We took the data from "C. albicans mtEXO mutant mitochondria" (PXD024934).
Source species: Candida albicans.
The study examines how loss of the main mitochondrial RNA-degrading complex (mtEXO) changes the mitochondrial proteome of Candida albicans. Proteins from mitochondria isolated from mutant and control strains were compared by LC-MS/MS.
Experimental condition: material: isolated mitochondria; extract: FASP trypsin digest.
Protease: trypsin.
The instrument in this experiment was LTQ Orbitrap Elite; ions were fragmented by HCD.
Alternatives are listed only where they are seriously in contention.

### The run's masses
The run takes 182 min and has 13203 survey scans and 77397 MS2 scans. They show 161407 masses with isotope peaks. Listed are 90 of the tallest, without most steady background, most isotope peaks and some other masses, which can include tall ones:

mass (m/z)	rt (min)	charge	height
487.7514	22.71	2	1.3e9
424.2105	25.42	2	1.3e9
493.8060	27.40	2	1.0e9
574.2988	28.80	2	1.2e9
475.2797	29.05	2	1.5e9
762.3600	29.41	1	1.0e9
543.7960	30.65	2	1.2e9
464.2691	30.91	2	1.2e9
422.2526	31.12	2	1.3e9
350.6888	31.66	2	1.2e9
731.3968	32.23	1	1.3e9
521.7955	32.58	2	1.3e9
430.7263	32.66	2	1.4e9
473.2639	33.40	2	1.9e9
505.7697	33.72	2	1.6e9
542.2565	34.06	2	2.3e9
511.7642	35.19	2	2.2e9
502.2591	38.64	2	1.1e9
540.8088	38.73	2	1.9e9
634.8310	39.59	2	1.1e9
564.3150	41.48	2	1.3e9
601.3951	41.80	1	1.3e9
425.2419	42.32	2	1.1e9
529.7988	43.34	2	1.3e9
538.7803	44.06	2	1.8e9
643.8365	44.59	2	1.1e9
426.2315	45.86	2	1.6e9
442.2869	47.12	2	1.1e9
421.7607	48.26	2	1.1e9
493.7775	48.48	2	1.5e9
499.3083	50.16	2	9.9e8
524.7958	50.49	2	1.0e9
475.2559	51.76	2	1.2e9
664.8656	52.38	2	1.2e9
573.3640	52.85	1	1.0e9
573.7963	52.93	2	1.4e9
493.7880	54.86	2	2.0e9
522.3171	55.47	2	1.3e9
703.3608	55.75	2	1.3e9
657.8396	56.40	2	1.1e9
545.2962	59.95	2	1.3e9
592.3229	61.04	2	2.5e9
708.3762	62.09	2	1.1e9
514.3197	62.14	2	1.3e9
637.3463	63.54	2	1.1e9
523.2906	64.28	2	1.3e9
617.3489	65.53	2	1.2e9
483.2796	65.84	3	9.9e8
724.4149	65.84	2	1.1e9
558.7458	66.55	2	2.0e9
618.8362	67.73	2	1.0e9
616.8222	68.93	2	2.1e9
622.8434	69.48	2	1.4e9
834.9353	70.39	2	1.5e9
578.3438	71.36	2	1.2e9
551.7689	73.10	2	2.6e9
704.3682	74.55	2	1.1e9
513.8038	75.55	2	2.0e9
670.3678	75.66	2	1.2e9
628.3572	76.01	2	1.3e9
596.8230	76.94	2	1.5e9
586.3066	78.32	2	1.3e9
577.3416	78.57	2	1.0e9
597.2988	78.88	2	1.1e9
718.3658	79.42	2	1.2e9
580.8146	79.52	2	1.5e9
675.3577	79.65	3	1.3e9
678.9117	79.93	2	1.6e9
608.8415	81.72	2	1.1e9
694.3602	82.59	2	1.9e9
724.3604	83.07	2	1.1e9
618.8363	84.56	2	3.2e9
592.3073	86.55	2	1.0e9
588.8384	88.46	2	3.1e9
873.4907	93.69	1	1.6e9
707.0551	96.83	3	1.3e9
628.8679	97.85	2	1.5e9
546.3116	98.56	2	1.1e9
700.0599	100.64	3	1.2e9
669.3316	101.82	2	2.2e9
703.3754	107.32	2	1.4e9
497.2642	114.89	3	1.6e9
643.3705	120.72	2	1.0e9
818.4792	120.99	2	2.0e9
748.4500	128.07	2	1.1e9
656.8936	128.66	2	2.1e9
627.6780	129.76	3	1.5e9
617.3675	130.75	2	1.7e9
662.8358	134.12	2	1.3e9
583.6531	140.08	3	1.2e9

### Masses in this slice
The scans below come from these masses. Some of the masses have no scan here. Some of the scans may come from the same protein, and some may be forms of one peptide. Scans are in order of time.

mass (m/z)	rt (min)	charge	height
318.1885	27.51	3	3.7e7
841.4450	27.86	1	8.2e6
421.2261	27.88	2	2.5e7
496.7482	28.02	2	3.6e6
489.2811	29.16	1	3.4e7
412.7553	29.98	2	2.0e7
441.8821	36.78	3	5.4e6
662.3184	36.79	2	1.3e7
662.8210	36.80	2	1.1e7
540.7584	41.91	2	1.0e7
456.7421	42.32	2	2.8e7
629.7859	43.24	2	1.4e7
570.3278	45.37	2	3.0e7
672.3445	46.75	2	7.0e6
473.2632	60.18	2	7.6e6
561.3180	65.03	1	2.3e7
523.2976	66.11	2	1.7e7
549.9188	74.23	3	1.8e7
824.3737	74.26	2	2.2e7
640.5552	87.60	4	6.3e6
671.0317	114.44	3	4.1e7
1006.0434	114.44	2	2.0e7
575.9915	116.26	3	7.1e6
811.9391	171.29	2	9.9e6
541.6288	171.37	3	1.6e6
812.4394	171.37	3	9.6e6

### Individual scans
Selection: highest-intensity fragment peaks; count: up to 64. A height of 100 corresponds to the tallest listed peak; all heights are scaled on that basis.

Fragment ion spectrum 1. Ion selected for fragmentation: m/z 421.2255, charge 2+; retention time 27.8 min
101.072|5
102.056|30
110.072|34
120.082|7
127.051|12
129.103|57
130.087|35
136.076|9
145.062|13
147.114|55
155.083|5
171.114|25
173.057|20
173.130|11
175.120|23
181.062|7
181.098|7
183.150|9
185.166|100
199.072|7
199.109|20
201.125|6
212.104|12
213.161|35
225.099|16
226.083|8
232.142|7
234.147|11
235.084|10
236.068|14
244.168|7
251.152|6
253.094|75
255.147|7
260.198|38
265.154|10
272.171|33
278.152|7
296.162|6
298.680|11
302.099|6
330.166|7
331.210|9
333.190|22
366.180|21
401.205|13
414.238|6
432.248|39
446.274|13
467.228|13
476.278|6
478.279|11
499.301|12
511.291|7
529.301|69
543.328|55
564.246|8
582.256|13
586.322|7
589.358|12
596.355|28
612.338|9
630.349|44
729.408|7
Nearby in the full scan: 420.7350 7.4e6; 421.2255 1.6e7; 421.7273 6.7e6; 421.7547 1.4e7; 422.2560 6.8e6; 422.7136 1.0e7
Ranking:
- DHLTDLK | 99%
Fragment annotation: 110.072 (immonium H) | 129.103 (y1-H2O) | 130.087 (y1-NH3) | 147.114 (y1) | 225.099 (a2) | 235.084 (b2-H2O) | 253.094 (b2) | 260.198 (y2) | 330.166 (LTD internal) | 366.180 (b3) | 467.228 (b4) | 476.278 (y4) | 564.246 (b5-H2O) | 582.256 (b5) | 589.358 (y5)

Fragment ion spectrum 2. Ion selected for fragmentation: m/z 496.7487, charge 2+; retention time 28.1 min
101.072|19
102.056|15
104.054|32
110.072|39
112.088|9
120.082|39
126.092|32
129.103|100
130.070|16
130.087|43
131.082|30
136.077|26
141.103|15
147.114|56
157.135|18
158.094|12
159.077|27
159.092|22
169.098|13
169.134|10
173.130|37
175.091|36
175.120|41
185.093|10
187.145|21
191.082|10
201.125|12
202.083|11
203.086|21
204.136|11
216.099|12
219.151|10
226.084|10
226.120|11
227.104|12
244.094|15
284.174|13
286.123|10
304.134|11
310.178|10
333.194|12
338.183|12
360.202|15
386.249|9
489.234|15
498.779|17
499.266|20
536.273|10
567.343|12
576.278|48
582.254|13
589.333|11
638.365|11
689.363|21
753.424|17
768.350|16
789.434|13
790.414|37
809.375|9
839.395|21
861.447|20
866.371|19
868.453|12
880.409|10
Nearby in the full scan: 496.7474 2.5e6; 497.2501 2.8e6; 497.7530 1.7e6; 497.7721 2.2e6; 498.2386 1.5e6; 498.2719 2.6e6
Ranking:
- NSTITENGR with an M+1 precursor | 40%
- QLESSATEK | 15%
Different peptides fit this precursor.
Fragment annotation (first sequence): 102.056 (immonium E) | 112.088 (immonium R-NH3) | 158.094 (y1-NH3) | 175.120 (y1) | 202.083 (b2) | 576.278 (y5) | 689.363 (y6) | 790.414 (y7)

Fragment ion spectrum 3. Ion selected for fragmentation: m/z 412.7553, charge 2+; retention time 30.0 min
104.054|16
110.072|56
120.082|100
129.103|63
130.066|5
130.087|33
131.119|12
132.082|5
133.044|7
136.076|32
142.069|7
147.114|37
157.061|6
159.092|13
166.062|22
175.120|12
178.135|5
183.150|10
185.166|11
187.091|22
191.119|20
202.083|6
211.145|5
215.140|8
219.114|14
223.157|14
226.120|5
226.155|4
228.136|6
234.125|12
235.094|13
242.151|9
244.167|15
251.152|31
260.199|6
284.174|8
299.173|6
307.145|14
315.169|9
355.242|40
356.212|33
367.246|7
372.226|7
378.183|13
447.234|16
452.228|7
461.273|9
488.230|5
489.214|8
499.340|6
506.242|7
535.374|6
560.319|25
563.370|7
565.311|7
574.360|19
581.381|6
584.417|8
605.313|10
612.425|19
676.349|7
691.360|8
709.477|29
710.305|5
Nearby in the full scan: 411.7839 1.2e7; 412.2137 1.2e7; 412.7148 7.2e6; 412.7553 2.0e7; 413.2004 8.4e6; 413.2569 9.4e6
Ranking:
- IHLSNIK | 98%
Fragment annotation: 110.072 (immonium H) | 129.103 (y1-H2O) | 130.087 (y1-NH3) | 147.114 (y1) | 223.157 (a2) | 251.152 (b2) | 260.199 (y2) | 315.169 (LSN internal) | 356.212 (y6²⁺) | 452.228 (HLSN internal) | 461.273 (y4) | 565.311 (b5) | 574.360 (y5)

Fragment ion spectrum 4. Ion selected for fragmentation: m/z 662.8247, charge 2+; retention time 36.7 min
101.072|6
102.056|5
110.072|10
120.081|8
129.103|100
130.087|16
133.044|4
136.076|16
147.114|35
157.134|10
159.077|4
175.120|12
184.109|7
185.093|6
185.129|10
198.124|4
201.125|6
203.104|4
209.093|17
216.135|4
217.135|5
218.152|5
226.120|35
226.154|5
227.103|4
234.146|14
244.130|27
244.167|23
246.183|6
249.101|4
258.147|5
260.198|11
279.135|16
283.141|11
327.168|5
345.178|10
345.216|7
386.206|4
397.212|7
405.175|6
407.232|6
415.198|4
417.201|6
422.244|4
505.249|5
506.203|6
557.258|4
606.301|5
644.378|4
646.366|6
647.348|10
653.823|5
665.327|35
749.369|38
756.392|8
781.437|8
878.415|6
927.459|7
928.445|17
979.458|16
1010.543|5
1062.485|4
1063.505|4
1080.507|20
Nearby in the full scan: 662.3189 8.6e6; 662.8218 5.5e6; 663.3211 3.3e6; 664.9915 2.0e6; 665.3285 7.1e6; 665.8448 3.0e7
Ranking:
- DKTTEPFC(+57.02)TPK with an M+1 precursor | 99%
Fragment annotation: 102.056 (immonium E) | 120.081 (immonium F) | 129.103 (y1-H2O) | 130.087 (y1-NH3) | 133.044 (immonium C(cam)) | 147.114 (y1) | 216.135 (a2) | 226.120 (b2-H2O) | 227.103 (b2-NH3) | 244.130 (b2) | 244.167 (y2) | 279.135 (b5-H2O²⁺) | 327.168 (b3-H2O) | 345.178 (b3) | 345.216 (y3) | 505.249 (y4) | 557.258 (b5-H2O) | 749.369 (y6) | 878.415 (y7) | 979.458 (y8) | 1062.485 (y9-H2O) | 1080.507 (y9)

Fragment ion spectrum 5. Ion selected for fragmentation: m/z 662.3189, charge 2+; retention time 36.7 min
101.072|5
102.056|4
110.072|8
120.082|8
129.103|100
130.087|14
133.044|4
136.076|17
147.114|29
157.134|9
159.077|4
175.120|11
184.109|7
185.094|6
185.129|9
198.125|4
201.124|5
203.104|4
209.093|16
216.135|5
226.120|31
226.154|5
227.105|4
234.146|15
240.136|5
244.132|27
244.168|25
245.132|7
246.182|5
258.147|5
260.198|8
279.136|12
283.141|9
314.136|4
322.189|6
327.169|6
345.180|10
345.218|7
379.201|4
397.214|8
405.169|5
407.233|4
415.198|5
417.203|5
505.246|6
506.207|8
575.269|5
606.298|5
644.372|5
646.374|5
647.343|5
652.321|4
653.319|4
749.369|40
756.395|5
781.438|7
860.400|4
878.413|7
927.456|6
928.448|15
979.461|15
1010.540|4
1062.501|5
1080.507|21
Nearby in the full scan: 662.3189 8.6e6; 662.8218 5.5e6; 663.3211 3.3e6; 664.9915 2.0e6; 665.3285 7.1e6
Ranking:
- DKTTEPFC(+57.02)TPK | 99%
Fragment annotation: 102.056 (immonium E) | 120.082 (immonium F) | 129.103 (y1-H2O) | 130.087 (y1-NH3) | 133.044 (immonium C(cam)) | 147.114 (y1) | 185.094 (TT-H2O internal) | 203.104 (TT internal) | 216.135 (a2) | 226.120 (b2-H2O) | 227.105 (b2-NH3) | 244.132 (b2) | 244.168 (y2) | 245.132 (PF internal) | 279.136 (b5-H2O²⁺) | 327.169 (b3-H2O) | 345.180 (b3) | 345.218 (y3) | 505.246 (y4) | 506.207 (PFC(+57.02)T internal) | 575.269 (b5) | 652.321 (y5) | 653.319 (precursor-H2O²⁺) | 749.369 (y6) | 860.400 (y7-H2O) | 878.413 (y7) | 979.461 (y8) | 1062.501 (y9-H2O) | 1080.507 (y9)

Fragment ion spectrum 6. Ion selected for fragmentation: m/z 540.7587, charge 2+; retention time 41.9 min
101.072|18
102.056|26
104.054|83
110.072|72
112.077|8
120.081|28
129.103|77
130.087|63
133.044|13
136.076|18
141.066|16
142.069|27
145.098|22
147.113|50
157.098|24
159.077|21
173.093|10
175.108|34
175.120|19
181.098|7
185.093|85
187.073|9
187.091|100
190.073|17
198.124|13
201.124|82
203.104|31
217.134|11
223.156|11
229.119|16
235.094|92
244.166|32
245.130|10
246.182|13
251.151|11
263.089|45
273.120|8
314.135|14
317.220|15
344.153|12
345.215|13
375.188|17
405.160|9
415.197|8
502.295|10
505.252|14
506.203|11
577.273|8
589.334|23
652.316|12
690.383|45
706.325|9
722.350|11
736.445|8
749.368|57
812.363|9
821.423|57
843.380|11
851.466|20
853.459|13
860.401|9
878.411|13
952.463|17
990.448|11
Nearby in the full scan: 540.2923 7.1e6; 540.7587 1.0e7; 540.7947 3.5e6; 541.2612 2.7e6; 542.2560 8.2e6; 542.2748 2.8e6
Against scan 5, this peptide measures about 243.12 Da lighter. Recurring here: scan 5's y1, y2, y3, y4, y5, y6 and y7.
Ranking:
- TTEPFC(+57.02)TPK | 99%
Fragment annotation: 102.056 (immonium E) | 120.081 (immonium F) | 129.103 (y1-H2O) | 130.087 (y1-NH3) | 133.044 (immonium C(cam)) | 147.113 (y1) | 175.108 (a2) | 185.093 (b2-H2O) | 203.104 (b2) | 244.166 (y2) | 314.135 (b3-H2O) | 345.215 (y3) | 375.188 (y6²⁺) | 405.160 (PFC(+57.02) internal) | 505.252 (y4) | 652.316 (y5) | 749.368 (y6) | 860.401 (y7-H2O) | 878.411 (y7)

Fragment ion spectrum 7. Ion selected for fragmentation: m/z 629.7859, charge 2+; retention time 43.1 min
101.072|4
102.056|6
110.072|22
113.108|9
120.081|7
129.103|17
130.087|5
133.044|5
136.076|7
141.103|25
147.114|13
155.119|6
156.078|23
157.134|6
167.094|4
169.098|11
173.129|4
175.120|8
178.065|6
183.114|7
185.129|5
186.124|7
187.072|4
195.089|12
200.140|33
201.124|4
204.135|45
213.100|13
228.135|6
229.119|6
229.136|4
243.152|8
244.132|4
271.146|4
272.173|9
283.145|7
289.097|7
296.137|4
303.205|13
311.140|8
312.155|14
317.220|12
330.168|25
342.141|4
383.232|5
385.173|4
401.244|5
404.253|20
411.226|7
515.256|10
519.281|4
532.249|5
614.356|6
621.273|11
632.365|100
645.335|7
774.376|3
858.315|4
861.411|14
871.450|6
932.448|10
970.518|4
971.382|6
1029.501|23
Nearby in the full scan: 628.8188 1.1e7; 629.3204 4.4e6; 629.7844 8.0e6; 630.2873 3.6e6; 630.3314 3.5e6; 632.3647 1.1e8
Ranking: no confident match

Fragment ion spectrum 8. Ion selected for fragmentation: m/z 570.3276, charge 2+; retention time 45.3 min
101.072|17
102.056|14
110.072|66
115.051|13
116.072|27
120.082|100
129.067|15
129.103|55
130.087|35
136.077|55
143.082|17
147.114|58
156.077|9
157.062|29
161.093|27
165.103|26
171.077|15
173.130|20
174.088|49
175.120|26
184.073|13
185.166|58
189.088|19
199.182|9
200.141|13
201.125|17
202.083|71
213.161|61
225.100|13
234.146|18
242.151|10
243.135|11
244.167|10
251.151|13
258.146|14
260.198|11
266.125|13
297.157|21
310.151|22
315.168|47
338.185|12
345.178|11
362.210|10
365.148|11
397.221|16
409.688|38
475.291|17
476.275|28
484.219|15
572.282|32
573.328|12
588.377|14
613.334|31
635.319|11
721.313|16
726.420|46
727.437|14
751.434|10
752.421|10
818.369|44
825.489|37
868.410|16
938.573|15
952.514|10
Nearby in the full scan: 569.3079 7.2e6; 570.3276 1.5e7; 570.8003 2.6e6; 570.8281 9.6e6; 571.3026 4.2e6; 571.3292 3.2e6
Ranking:
- NSLVLHSIEK | 99%
Fragment annotation: 102.056 (immonium E) | 110.072 (immonium H) | 129.103 (y1-H2O) | 130.087 (y1-NH3) | 147.114 (y1) | 174.088 (a2) | 184.073 (b2-H2O) | 202.083 (b2) | 258.146 (y2-H2O) | 297.157 (b3-H2O) | 315.168 (b3) | 338.185 (LHS internal) | 476.275 (y4) | 613.334 (y5) | 726.420 (y6) | 825.489 (y7) | 938.573 (y8)

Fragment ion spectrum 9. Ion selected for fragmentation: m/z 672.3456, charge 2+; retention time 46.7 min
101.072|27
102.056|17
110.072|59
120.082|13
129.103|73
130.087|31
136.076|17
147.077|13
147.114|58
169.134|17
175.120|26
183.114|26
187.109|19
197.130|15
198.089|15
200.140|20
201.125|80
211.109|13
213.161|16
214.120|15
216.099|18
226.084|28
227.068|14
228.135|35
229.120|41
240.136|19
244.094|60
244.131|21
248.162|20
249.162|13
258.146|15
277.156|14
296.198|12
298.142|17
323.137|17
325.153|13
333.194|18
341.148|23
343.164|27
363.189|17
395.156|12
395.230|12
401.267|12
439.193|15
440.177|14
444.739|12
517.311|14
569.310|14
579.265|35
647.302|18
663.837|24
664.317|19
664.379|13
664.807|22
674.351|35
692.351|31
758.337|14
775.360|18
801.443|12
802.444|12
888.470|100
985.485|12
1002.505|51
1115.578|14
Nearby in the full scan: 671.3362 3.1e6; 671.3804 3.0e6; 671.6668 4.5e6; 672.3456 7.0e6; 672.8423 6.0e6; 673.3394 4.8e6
Ranking:
- EVINLQQENEK | 99%
Fragment annotation: 101.072 (immonium Q) | 102.056 (a1) | 129.103 (y1-H2O) | 130.087 (y1-NH3) | 147.114 (y1) | 201.125 (a2) | 211.109 (b2-H2O) | 229.120 (b2) | 258.146 (y2-H2O) | 647.302 (y5) | 663.837 (precursor-NH3²⁺) | 758.337 (y6-NH3) | 775.360 (y6) | 1115.578 (y9)
Probably co-isolated: QDVNPVLSESEK [z=2] - 244.094 (b2) | 343.164 (b3) | 363.189 (y3) | 579.265 (y5) | 692.351 (y6) | 888.470 (y8)

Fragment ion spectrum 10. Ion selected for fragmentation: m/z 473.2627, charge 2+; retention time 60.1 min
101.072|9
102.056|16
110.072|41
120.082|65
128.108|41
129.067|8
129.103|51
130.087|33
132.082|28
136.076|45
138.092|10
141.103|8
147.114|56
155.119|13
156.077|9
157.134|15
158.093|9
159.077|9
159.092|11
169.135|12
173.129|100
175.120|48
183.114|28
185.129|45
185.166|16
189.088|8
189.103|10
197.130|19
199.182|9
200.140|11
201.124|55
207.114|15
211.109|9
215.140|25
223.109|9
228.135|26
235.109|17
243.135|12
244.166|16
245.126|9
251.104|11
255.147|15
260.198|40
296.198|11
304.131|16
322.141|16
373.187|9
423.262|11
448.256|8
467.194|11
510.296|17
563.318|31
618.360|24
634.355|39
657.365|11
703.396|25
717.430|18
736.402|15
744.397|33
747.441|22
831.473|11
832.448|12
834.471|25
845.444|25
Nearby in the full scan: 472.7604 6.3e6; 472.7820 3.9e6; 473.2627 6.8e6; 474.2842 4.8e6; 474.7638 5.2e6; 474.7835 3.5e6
Ranking:
- VTSFSYLK with an M+1 precursor | 99%
Fragment annotation: 120.082 (immonium F) | 129.103 (y1-H2O) | 130.087 (y1-NH3) | 136.076 (immonium Y) | 147.114 (y1) | 173.129 (a2) | 183.114 (b2-H2O) | 201.124 (b2) | 260.198 (y2) | 304.131 (SFS-H2O internal) | 322.141 (SFS internal) | 423.262 (y3) | 510.296 (y4) | 657.365 (y5) | 744.397 (y6) | 845.444 (y7)

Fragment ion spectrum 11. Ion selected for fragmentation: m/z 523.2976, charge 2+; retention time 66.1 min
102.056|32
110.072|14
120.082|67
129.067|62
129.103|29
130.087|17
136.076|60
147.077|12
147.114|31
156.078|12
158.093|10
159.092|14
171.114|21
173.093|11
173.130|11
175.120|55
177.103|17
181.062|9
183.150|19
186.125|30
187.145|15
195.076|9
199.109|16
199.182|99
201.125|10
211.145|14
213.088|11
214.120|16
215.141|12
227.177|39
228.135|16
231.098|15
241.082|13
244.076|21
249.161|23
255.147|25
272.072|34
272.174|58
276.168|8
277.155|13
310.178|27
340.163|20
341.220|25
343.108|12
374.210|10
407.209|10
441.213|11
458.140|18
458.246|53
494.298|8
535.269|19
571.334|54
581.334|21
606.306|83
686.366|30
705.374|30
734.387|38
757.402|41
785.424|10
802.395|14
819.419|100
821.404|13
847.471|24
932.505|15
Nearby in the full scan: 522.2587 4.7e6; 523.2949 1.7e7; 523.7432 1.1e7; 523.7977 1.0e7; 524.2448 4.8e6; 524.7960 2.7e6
Ranking:
- LLNVAQMTR | 99%
Fragment annotation: 158.093 (y1-NH3) | 175.120 (y1) | 199.182 (a2) | 227.177 (b2) | 276.168 (y2) | 341.220 (b3) | 407.209 (y3) | 458.246 (y8-NH3²⁺) | 494.298 (b5-NH3) | 535.269 (y4) | 606.306 (y5) | 705.374 (y6) | 802.395 (y7-NH3) | 819.419 (y7) | 932.505 (y8)

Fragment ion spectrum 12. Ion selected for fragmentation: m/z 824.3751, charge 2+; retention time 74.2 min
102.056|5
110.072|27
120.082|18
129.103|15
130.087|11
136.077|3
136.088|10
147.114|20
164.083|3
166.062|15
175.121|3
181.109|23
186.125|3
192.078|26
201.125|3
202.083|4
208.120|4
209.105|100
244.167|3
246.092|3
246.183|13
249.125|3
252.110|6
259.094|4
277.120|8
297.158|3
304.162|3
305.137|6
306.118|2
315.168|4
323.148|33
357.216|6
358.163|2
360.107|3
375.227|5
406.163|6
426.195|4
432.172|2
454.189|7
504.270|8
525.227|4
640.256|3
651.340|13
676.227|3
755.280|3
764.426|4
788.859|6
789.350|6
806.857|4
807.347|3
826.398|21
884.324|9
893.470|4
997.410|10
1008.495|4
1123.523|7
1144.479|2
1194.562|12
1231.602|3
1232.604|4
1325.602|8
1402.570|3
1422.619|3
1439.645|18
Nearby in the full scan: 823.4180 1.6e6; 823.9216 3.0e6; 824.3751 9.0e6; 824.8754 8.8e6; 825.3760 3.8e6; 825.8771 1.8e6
Ranking:
- AHNMADDEIFEEVK | 99%
Fragment annotation: 102.056 (immonium E) | 110.072 (immonium H) | 120.082 (immonium F) | 129.103 (y1-H2O) | 130.087 (y1-NH3) | 147.114 (y1) | 181.109 (a2) | 209.105 (b2) | 246.092 (NM internal) | 246.183 (y2) | 249.125 (FE-CO internal) | 252.110 (HN internal) | 259.094 (EE internal) | 277.120 (FE internal) | 305.137 (b3-H2O) | 306.118 (b3-NH3) | 323.148 (b3) | 357.216 (y3-H2O) | 358.163 (DEI internal) | 360.107 (DDE internal) | 375.227 (y3) | 406.163 (FEE internal) | 426.195 (a4) | 454.189 (b4) | 504.270 (y4) | 525.227 (b5) | 640.256 (b6) | 651.340 (y5) | 755.280 (b7) | 764.426 (y6) | 788.859 (y13²⁺) | 884.324 (b8) | 893.470 (y7) | 997.410 (b9) | 1008.495 (y8) | 1123.523 (y9) | 1144.479 (b10) | 1194.562 (y10) | 1325.602 (y11) | 1402.570 (b12) | 1422.619 (y12-NH3) | 1439.645 (y12)

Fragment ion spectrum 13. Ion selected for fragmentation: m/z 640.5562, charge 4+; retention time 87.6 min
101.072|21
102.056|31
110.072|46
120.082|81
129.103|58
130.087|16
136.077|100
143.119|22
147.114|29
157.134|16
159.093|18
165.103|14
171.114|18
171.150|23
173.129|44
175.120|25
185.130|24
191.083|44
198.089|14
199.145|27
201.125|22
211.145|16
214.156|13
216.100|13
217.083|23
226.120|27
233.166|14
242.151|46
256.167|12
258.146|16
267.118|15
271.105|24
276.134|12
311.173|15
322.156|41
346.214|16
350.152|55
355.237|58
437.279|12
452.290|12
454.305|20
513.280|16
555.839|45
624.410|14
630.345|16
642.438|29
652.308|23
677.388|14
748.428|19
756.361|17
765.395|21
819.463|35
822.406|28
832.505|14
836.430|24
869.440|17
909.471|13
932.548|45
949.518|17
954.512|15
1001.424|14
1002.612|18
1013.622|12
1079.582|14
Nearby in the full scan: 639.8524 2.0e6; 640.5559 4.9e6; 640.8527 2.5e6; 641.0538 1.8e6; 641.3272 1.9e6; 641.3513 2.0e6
Ranking:
- SNKDYDHLPQFNTELDELKHD with an M+1 precursor | 35%
Fragment annotation: 101.072 (immonium Q) | 102.056 (immonium E) | 110.072 (immonium H) | 120.082 (immonium F) | 136.077 (immonium Y) | 271.105 (y2) | 756.361 (y6) | 869.440 (y7)

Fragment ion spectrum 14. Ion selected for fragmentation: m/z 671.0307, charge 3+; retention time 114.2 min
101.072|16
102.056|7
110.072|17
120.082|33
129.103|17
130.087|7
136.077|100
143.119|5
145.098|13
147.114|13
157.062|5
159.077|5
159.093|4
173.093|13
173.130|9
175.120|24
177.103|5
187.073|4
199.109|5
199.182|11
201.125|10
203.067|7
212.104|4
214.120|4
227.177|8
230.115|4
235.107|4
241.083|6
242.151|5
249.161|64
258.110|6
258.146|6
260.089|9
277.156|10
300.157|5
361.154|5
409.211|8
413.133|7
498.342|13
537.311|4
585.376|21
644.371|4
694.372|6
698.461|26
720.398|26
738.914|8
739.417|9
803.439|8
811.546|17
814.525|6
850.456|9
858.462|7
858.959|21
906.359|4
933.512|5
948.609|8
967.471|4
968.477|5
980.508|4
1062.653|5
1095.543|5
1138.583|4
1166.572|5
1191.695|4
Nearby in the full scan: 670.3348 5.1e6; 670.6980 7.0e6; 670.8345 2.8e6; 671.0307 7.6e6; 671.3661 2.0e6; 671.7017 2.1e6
Ranking:
- YIQEGDLENHLLSPIIR with an M+1 precursor | 99%
Fragment annotation: 101.072 (immonium Q) | 102.056 (immonium E) | 110.072 (immonium H) | 136.077 (immonium Y) | 159.077 (EG-CO internal) | 173.130 (LS-CO internal) | 175.120 (y1) | 187.073 (EG internal) | 199.182 (LL-CO internal) | 201.125 (LS internal) | 227.177 (LL internal) | 230.115 (QE-CO internal) | 242.151 (IQ internal) | 249.161 (a2) | 258.110 (QE internal) | 277.156 (b2) | 498.342 (y4) | 585.376 (y5) | 698.461 (y6) | 738.914 (y13²⁺) | 739.417 (y13²⁺ M+1) | 803.439 (y14²⁺) | 811.546 (y7) | 858.462 (y15-H2O²⁺) | 858.959 (y15-NH3²⁺) | 948.609 (y8) | 1062.653 (y9) | 1191.695 (y10)

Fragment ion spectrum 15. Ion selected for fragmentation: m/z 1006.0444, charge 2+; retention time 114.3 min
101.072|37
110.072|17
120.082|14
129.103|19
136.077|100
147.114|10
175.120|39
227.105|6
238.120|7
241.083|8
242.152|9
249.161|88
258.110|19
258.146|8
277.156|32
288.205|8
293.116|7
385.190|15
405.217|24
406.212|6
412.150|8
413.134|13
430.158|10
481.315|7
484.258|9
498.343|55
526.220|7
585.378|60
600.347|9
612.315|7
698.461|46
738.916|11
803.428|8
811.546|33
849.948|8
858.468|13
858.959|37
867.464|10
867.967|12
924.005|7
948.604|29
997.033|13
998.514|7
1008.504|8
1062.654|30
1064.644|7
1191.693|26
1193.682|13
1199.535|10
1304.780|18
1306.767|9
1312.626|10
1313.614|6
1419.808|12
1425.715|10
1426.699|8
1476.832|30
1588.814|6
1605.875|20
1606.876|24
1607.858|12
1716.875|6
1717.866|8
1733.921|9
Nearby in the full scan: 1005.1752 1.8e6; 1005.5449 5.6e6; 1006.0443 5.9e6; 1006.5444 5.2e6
Ranking:
- YIQEGDLENHLLSPIIR with an M+1 precursor | 99%
Fragment annotation: 101.072 (immonium Q) | 110.072 (immonium H) | 136.077 (immonium Y) | 175.120 (y1) | 242.152 (IQ internal) | 249.161 (a2) | 258.110 (QE internal) | 277.156 (b2) | 288.205 (y2) | 405.217 (b3) | 430.158 (QEGD internal) | 481.315 (y4-NH3) | 498.343 (y4) | 585.378 (y5) | 698.461 (y6) | 738.916 (y13²⁺) | 811.546 (y7) | 858.468 (y15-H2O²⁺) | 858.959 (y15-NH3²⁺) | 867.464 (y15²⁺) | 867.967 (y15²⁺ M+1) | 924.005 (y16²⁺) | 948.604 (y8) | 997.033 (precursor-NH3²⁺) | 1062.654 (y9) | 1191.693 (y10) | 1199.535 (b10) | 1304.780 (y11) | 1312.626 (b11) | 1419.808 (y12) | 1425.715 (b12) | 1476.832 (y13) | 1605.875 (y14) | 1606.876 (y14 M+1) | 1733.921 (y15)

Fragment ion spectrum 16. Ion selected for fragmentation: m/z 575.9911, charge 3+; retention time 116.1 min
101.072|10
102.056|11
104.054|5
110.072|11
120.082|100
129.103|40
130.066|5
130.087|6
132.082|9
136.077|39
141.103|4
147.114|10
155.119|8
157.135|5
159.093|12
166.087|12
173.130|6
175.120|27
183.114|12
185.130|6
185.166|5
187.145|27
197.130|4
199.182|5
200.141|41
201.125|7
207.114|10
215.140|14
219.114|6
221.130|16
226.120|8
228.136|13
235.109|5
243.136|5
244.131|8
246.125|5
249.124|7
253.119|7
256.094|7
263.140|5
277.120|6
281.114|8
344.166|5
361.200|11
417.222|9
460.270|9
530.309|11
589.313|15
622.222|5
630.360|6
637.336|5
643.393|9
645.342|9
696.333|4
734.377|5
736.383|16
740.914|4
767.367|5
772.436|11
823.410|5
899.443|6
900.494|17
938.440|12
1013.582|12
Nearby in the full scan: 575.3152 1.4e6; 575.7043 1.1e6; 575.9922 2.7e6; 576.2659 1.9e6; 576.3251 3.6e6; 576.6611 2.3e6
Ranking:
- NLELDKLQEIINQR | 99%
Fragment annotation: 101.072 (immonium Q) | 102.056 (immonium E) | 175.120 (y1) | 200.141 (a2) | 228.136 (b2) | 417.222 (y3) | 530.309 (y4) | 643.393 (y5) | 740.914 (y12-H2O²⁺) | 772.436 (y6) | 900.494 (y7) | 1013.582 (y8)

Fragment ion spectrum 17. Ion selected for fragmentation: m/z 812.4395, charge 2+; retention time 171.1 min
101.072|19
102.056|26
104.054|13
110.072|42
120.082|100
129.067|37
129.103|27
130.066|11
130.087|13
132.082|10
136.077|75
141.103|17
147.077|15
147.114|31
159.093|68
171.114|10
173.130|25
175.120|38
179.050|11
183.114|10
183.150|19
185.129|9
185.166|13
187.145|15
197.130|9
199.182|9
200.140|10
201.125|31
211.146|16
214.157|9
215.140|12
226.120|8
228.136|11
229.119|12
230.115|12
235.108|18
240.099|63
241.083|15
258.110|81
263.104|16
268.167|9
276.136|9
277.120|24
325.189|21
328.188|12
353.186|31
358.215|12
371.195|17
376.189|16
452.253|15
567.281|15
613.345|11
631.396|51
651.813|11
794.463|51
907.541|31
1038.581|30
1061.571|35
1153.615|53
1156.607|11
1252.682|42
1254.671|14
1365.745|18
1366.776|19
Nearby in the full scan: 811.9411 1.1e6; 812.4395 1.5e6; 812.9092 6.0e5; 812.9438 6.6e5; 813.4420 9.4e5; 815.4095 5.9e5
Ranking:
- EQIVDMLYPLFVR with an M+1 precursor | 99%
Fragment annotation: 101.072 (immonium Q) | 102.056 (a1) | 104.054 (immonium M) | 120.082 (immonium F) | 136.077 (immonium Y) | 175.120 (y1) | 183.150 (PL-CO internal) | 211.146 (PL internal) | 230.115 (a2) | 240.099 (b2-H2O) | 241.083 (b2-NH3) | 258.110 (b2) | 328.188 (IVD internal) | 353.186 (b3-H2O) | 358.215 (PLF internal) | 371.195 (b3) | 452.253 (b4-H2O) | 567.281 (b5-H2O) | 631.396 (y5) | 794.463 (y6) | 907.541 (y7) | 1038.581 (y8) | 1153.615 (y9) | 1252.682 (y10)

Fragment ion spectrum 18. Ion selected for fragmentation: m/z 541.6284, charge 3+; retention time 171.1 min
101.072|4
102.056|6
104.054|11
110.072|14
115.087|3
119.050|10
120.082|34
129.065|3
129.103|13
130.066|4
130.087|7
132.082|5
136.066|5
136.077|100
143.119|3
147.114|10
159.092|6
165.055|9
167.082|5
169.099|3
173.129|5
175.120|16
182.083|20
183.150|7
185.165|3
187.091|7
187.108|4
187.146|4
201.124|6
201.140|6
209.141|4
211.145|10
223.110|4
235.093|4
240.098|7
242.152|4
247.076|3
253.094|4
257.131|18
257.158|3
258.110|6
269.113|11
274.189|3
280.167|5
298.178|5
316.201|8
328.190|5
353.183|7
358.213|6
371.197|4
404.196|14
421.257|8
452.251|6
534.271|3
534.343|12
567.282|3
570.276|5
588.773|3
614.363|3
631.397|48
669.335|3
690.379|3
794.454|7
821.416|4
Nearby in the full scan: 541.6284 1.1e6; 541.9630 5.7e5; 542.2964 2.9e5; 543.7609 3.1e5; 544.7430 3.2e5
Ranking:
- EQIVDMLYPLFVR | 99%
Fragment annotation: 101.072 (immonium Q) | 102.056 (a1) | 104.054 (immonium M) | 120.082 (immonium F) | 136.077 (immonium Y) | 175.120 (y1) | 183.150 (PL-CO internal) | 211.145 (PL internal) | 240.098 (b2-H2O) | 242.152 (QI internal) | 247.076 (DM internal) | 258.110 (b2) | 274.189 (y2) | 316.201 (y5²⁺) | 328.190 (IVD internal) | 353.183 (b3-H2O) | 358.213 (PLF internal) | 371.197 (b3) | 421.257 (y3) | 452.251 (b4-H2O) | 534.343 (y4) | 567.282 (b5-H2O) | 631.397 (y5) | 794.454 (y6)

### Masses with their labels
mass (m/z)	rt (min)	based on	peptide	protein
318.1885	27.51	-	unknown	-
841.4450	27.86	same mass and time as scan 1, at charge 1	DHLTDLK	Uncharacterized protein (A0A1D8PGJ8)
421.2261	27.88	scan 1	DHLTDLK	Uncharacterized protein (A0A1D8PGJ8)
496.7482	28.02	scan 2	NSTITENGR with an M+1 precursor (only a guess)	-
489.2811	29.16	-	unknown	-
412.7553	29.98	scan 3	IHLSNIK	Uncharacterized protein (A0A1D8PGJ8)
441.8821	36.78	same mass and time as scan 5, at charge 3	DKTTEPFC(+57.02)TPK	Uncharacterized protein (A0A1D8PGJ8)
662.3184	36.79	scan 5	DKTTEPFC(+57.02)TPK	Uncharacterized protein (A0A1D8PGJ8)
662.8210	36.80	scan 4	DKTTEPFC(+57.02)TPK with an M+1 precursor	Uncharacterized protein (A0A1D8PGJ8)
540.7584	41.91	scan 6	TTEPFC(+57.02)TPK	Uncharacterized protein (A0A1D8PGJ8)
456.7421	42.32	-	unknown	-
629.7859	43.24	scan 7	unknown	-
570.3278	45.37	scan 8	NSLVLHSIEK	GPC1
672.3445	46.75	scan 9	EVINLQQENEK	GPC1
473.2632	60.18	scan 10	VTSFSYLK with an M+1 precursor	GPC1
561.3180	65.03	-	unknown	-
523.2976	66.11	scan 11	LLNVAQMTR	EFG1
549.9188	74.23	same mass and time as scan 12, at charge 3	AHNMADDEIFEEVK	Uncharacterized protein (A0A1D8PGJ8)
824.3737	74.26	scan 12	AHNMADDEIFEEVK	Uncharacterized protein (A0A1D8PGJ8)
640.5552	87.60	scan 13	SNKDYDHLPQFNTELDELKHD with an M+1 precursor (only a guess)	Uncharacterized protein (A0A1D8PGJ8), if the peptide is right
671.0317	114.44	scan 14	YIQEGDLENHLLSPIIR with an M+1 precursor	Uncharacterized protein (A0A1D8PGJ8)
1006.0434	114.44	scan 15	YIQEGDLENHLLSPIIR with an M+1 precursor	Uncharacterized protein (A0A1D8PGJ8)
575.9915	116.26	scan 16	NLELDKLQEIINQR	GPC1
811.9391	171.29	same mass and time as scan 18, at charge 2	EQIVDMLYPLFVR	EFG1
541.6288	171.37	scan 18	EQIVDMLYPLFVR	EFG1
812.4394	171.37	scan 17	EQIVDMLYPLFVR with an M+1 precursor	EFG1

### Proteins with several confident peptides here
- Scans 1, 3, 4, 5, 6, 12, 14 and 15: 6 peptides of Uncharacterized protein (CAALFM_C202170WA, A0A1D8PGJ8). These scans cover residues 164-194, 208-218, 248-254 and 355-361 of its 458 residues. Scan 13 may belong here too.
- Scans 8, 9, 10 and 16: 4 peptides of Glycerophosphocholine acyltransferase 1 (GPC1, A0A1D8PEV8). These scans cover residues 48-61, 177-186, 262-269 and 356-366 of its 410 residues.
- Scans 11, 17 and 18: 2 peptides of Enhanced filamentous growth protein 1 (EFG1, Q59X67). These scans cover residues 243-251 and 291-303 of its 550 residues.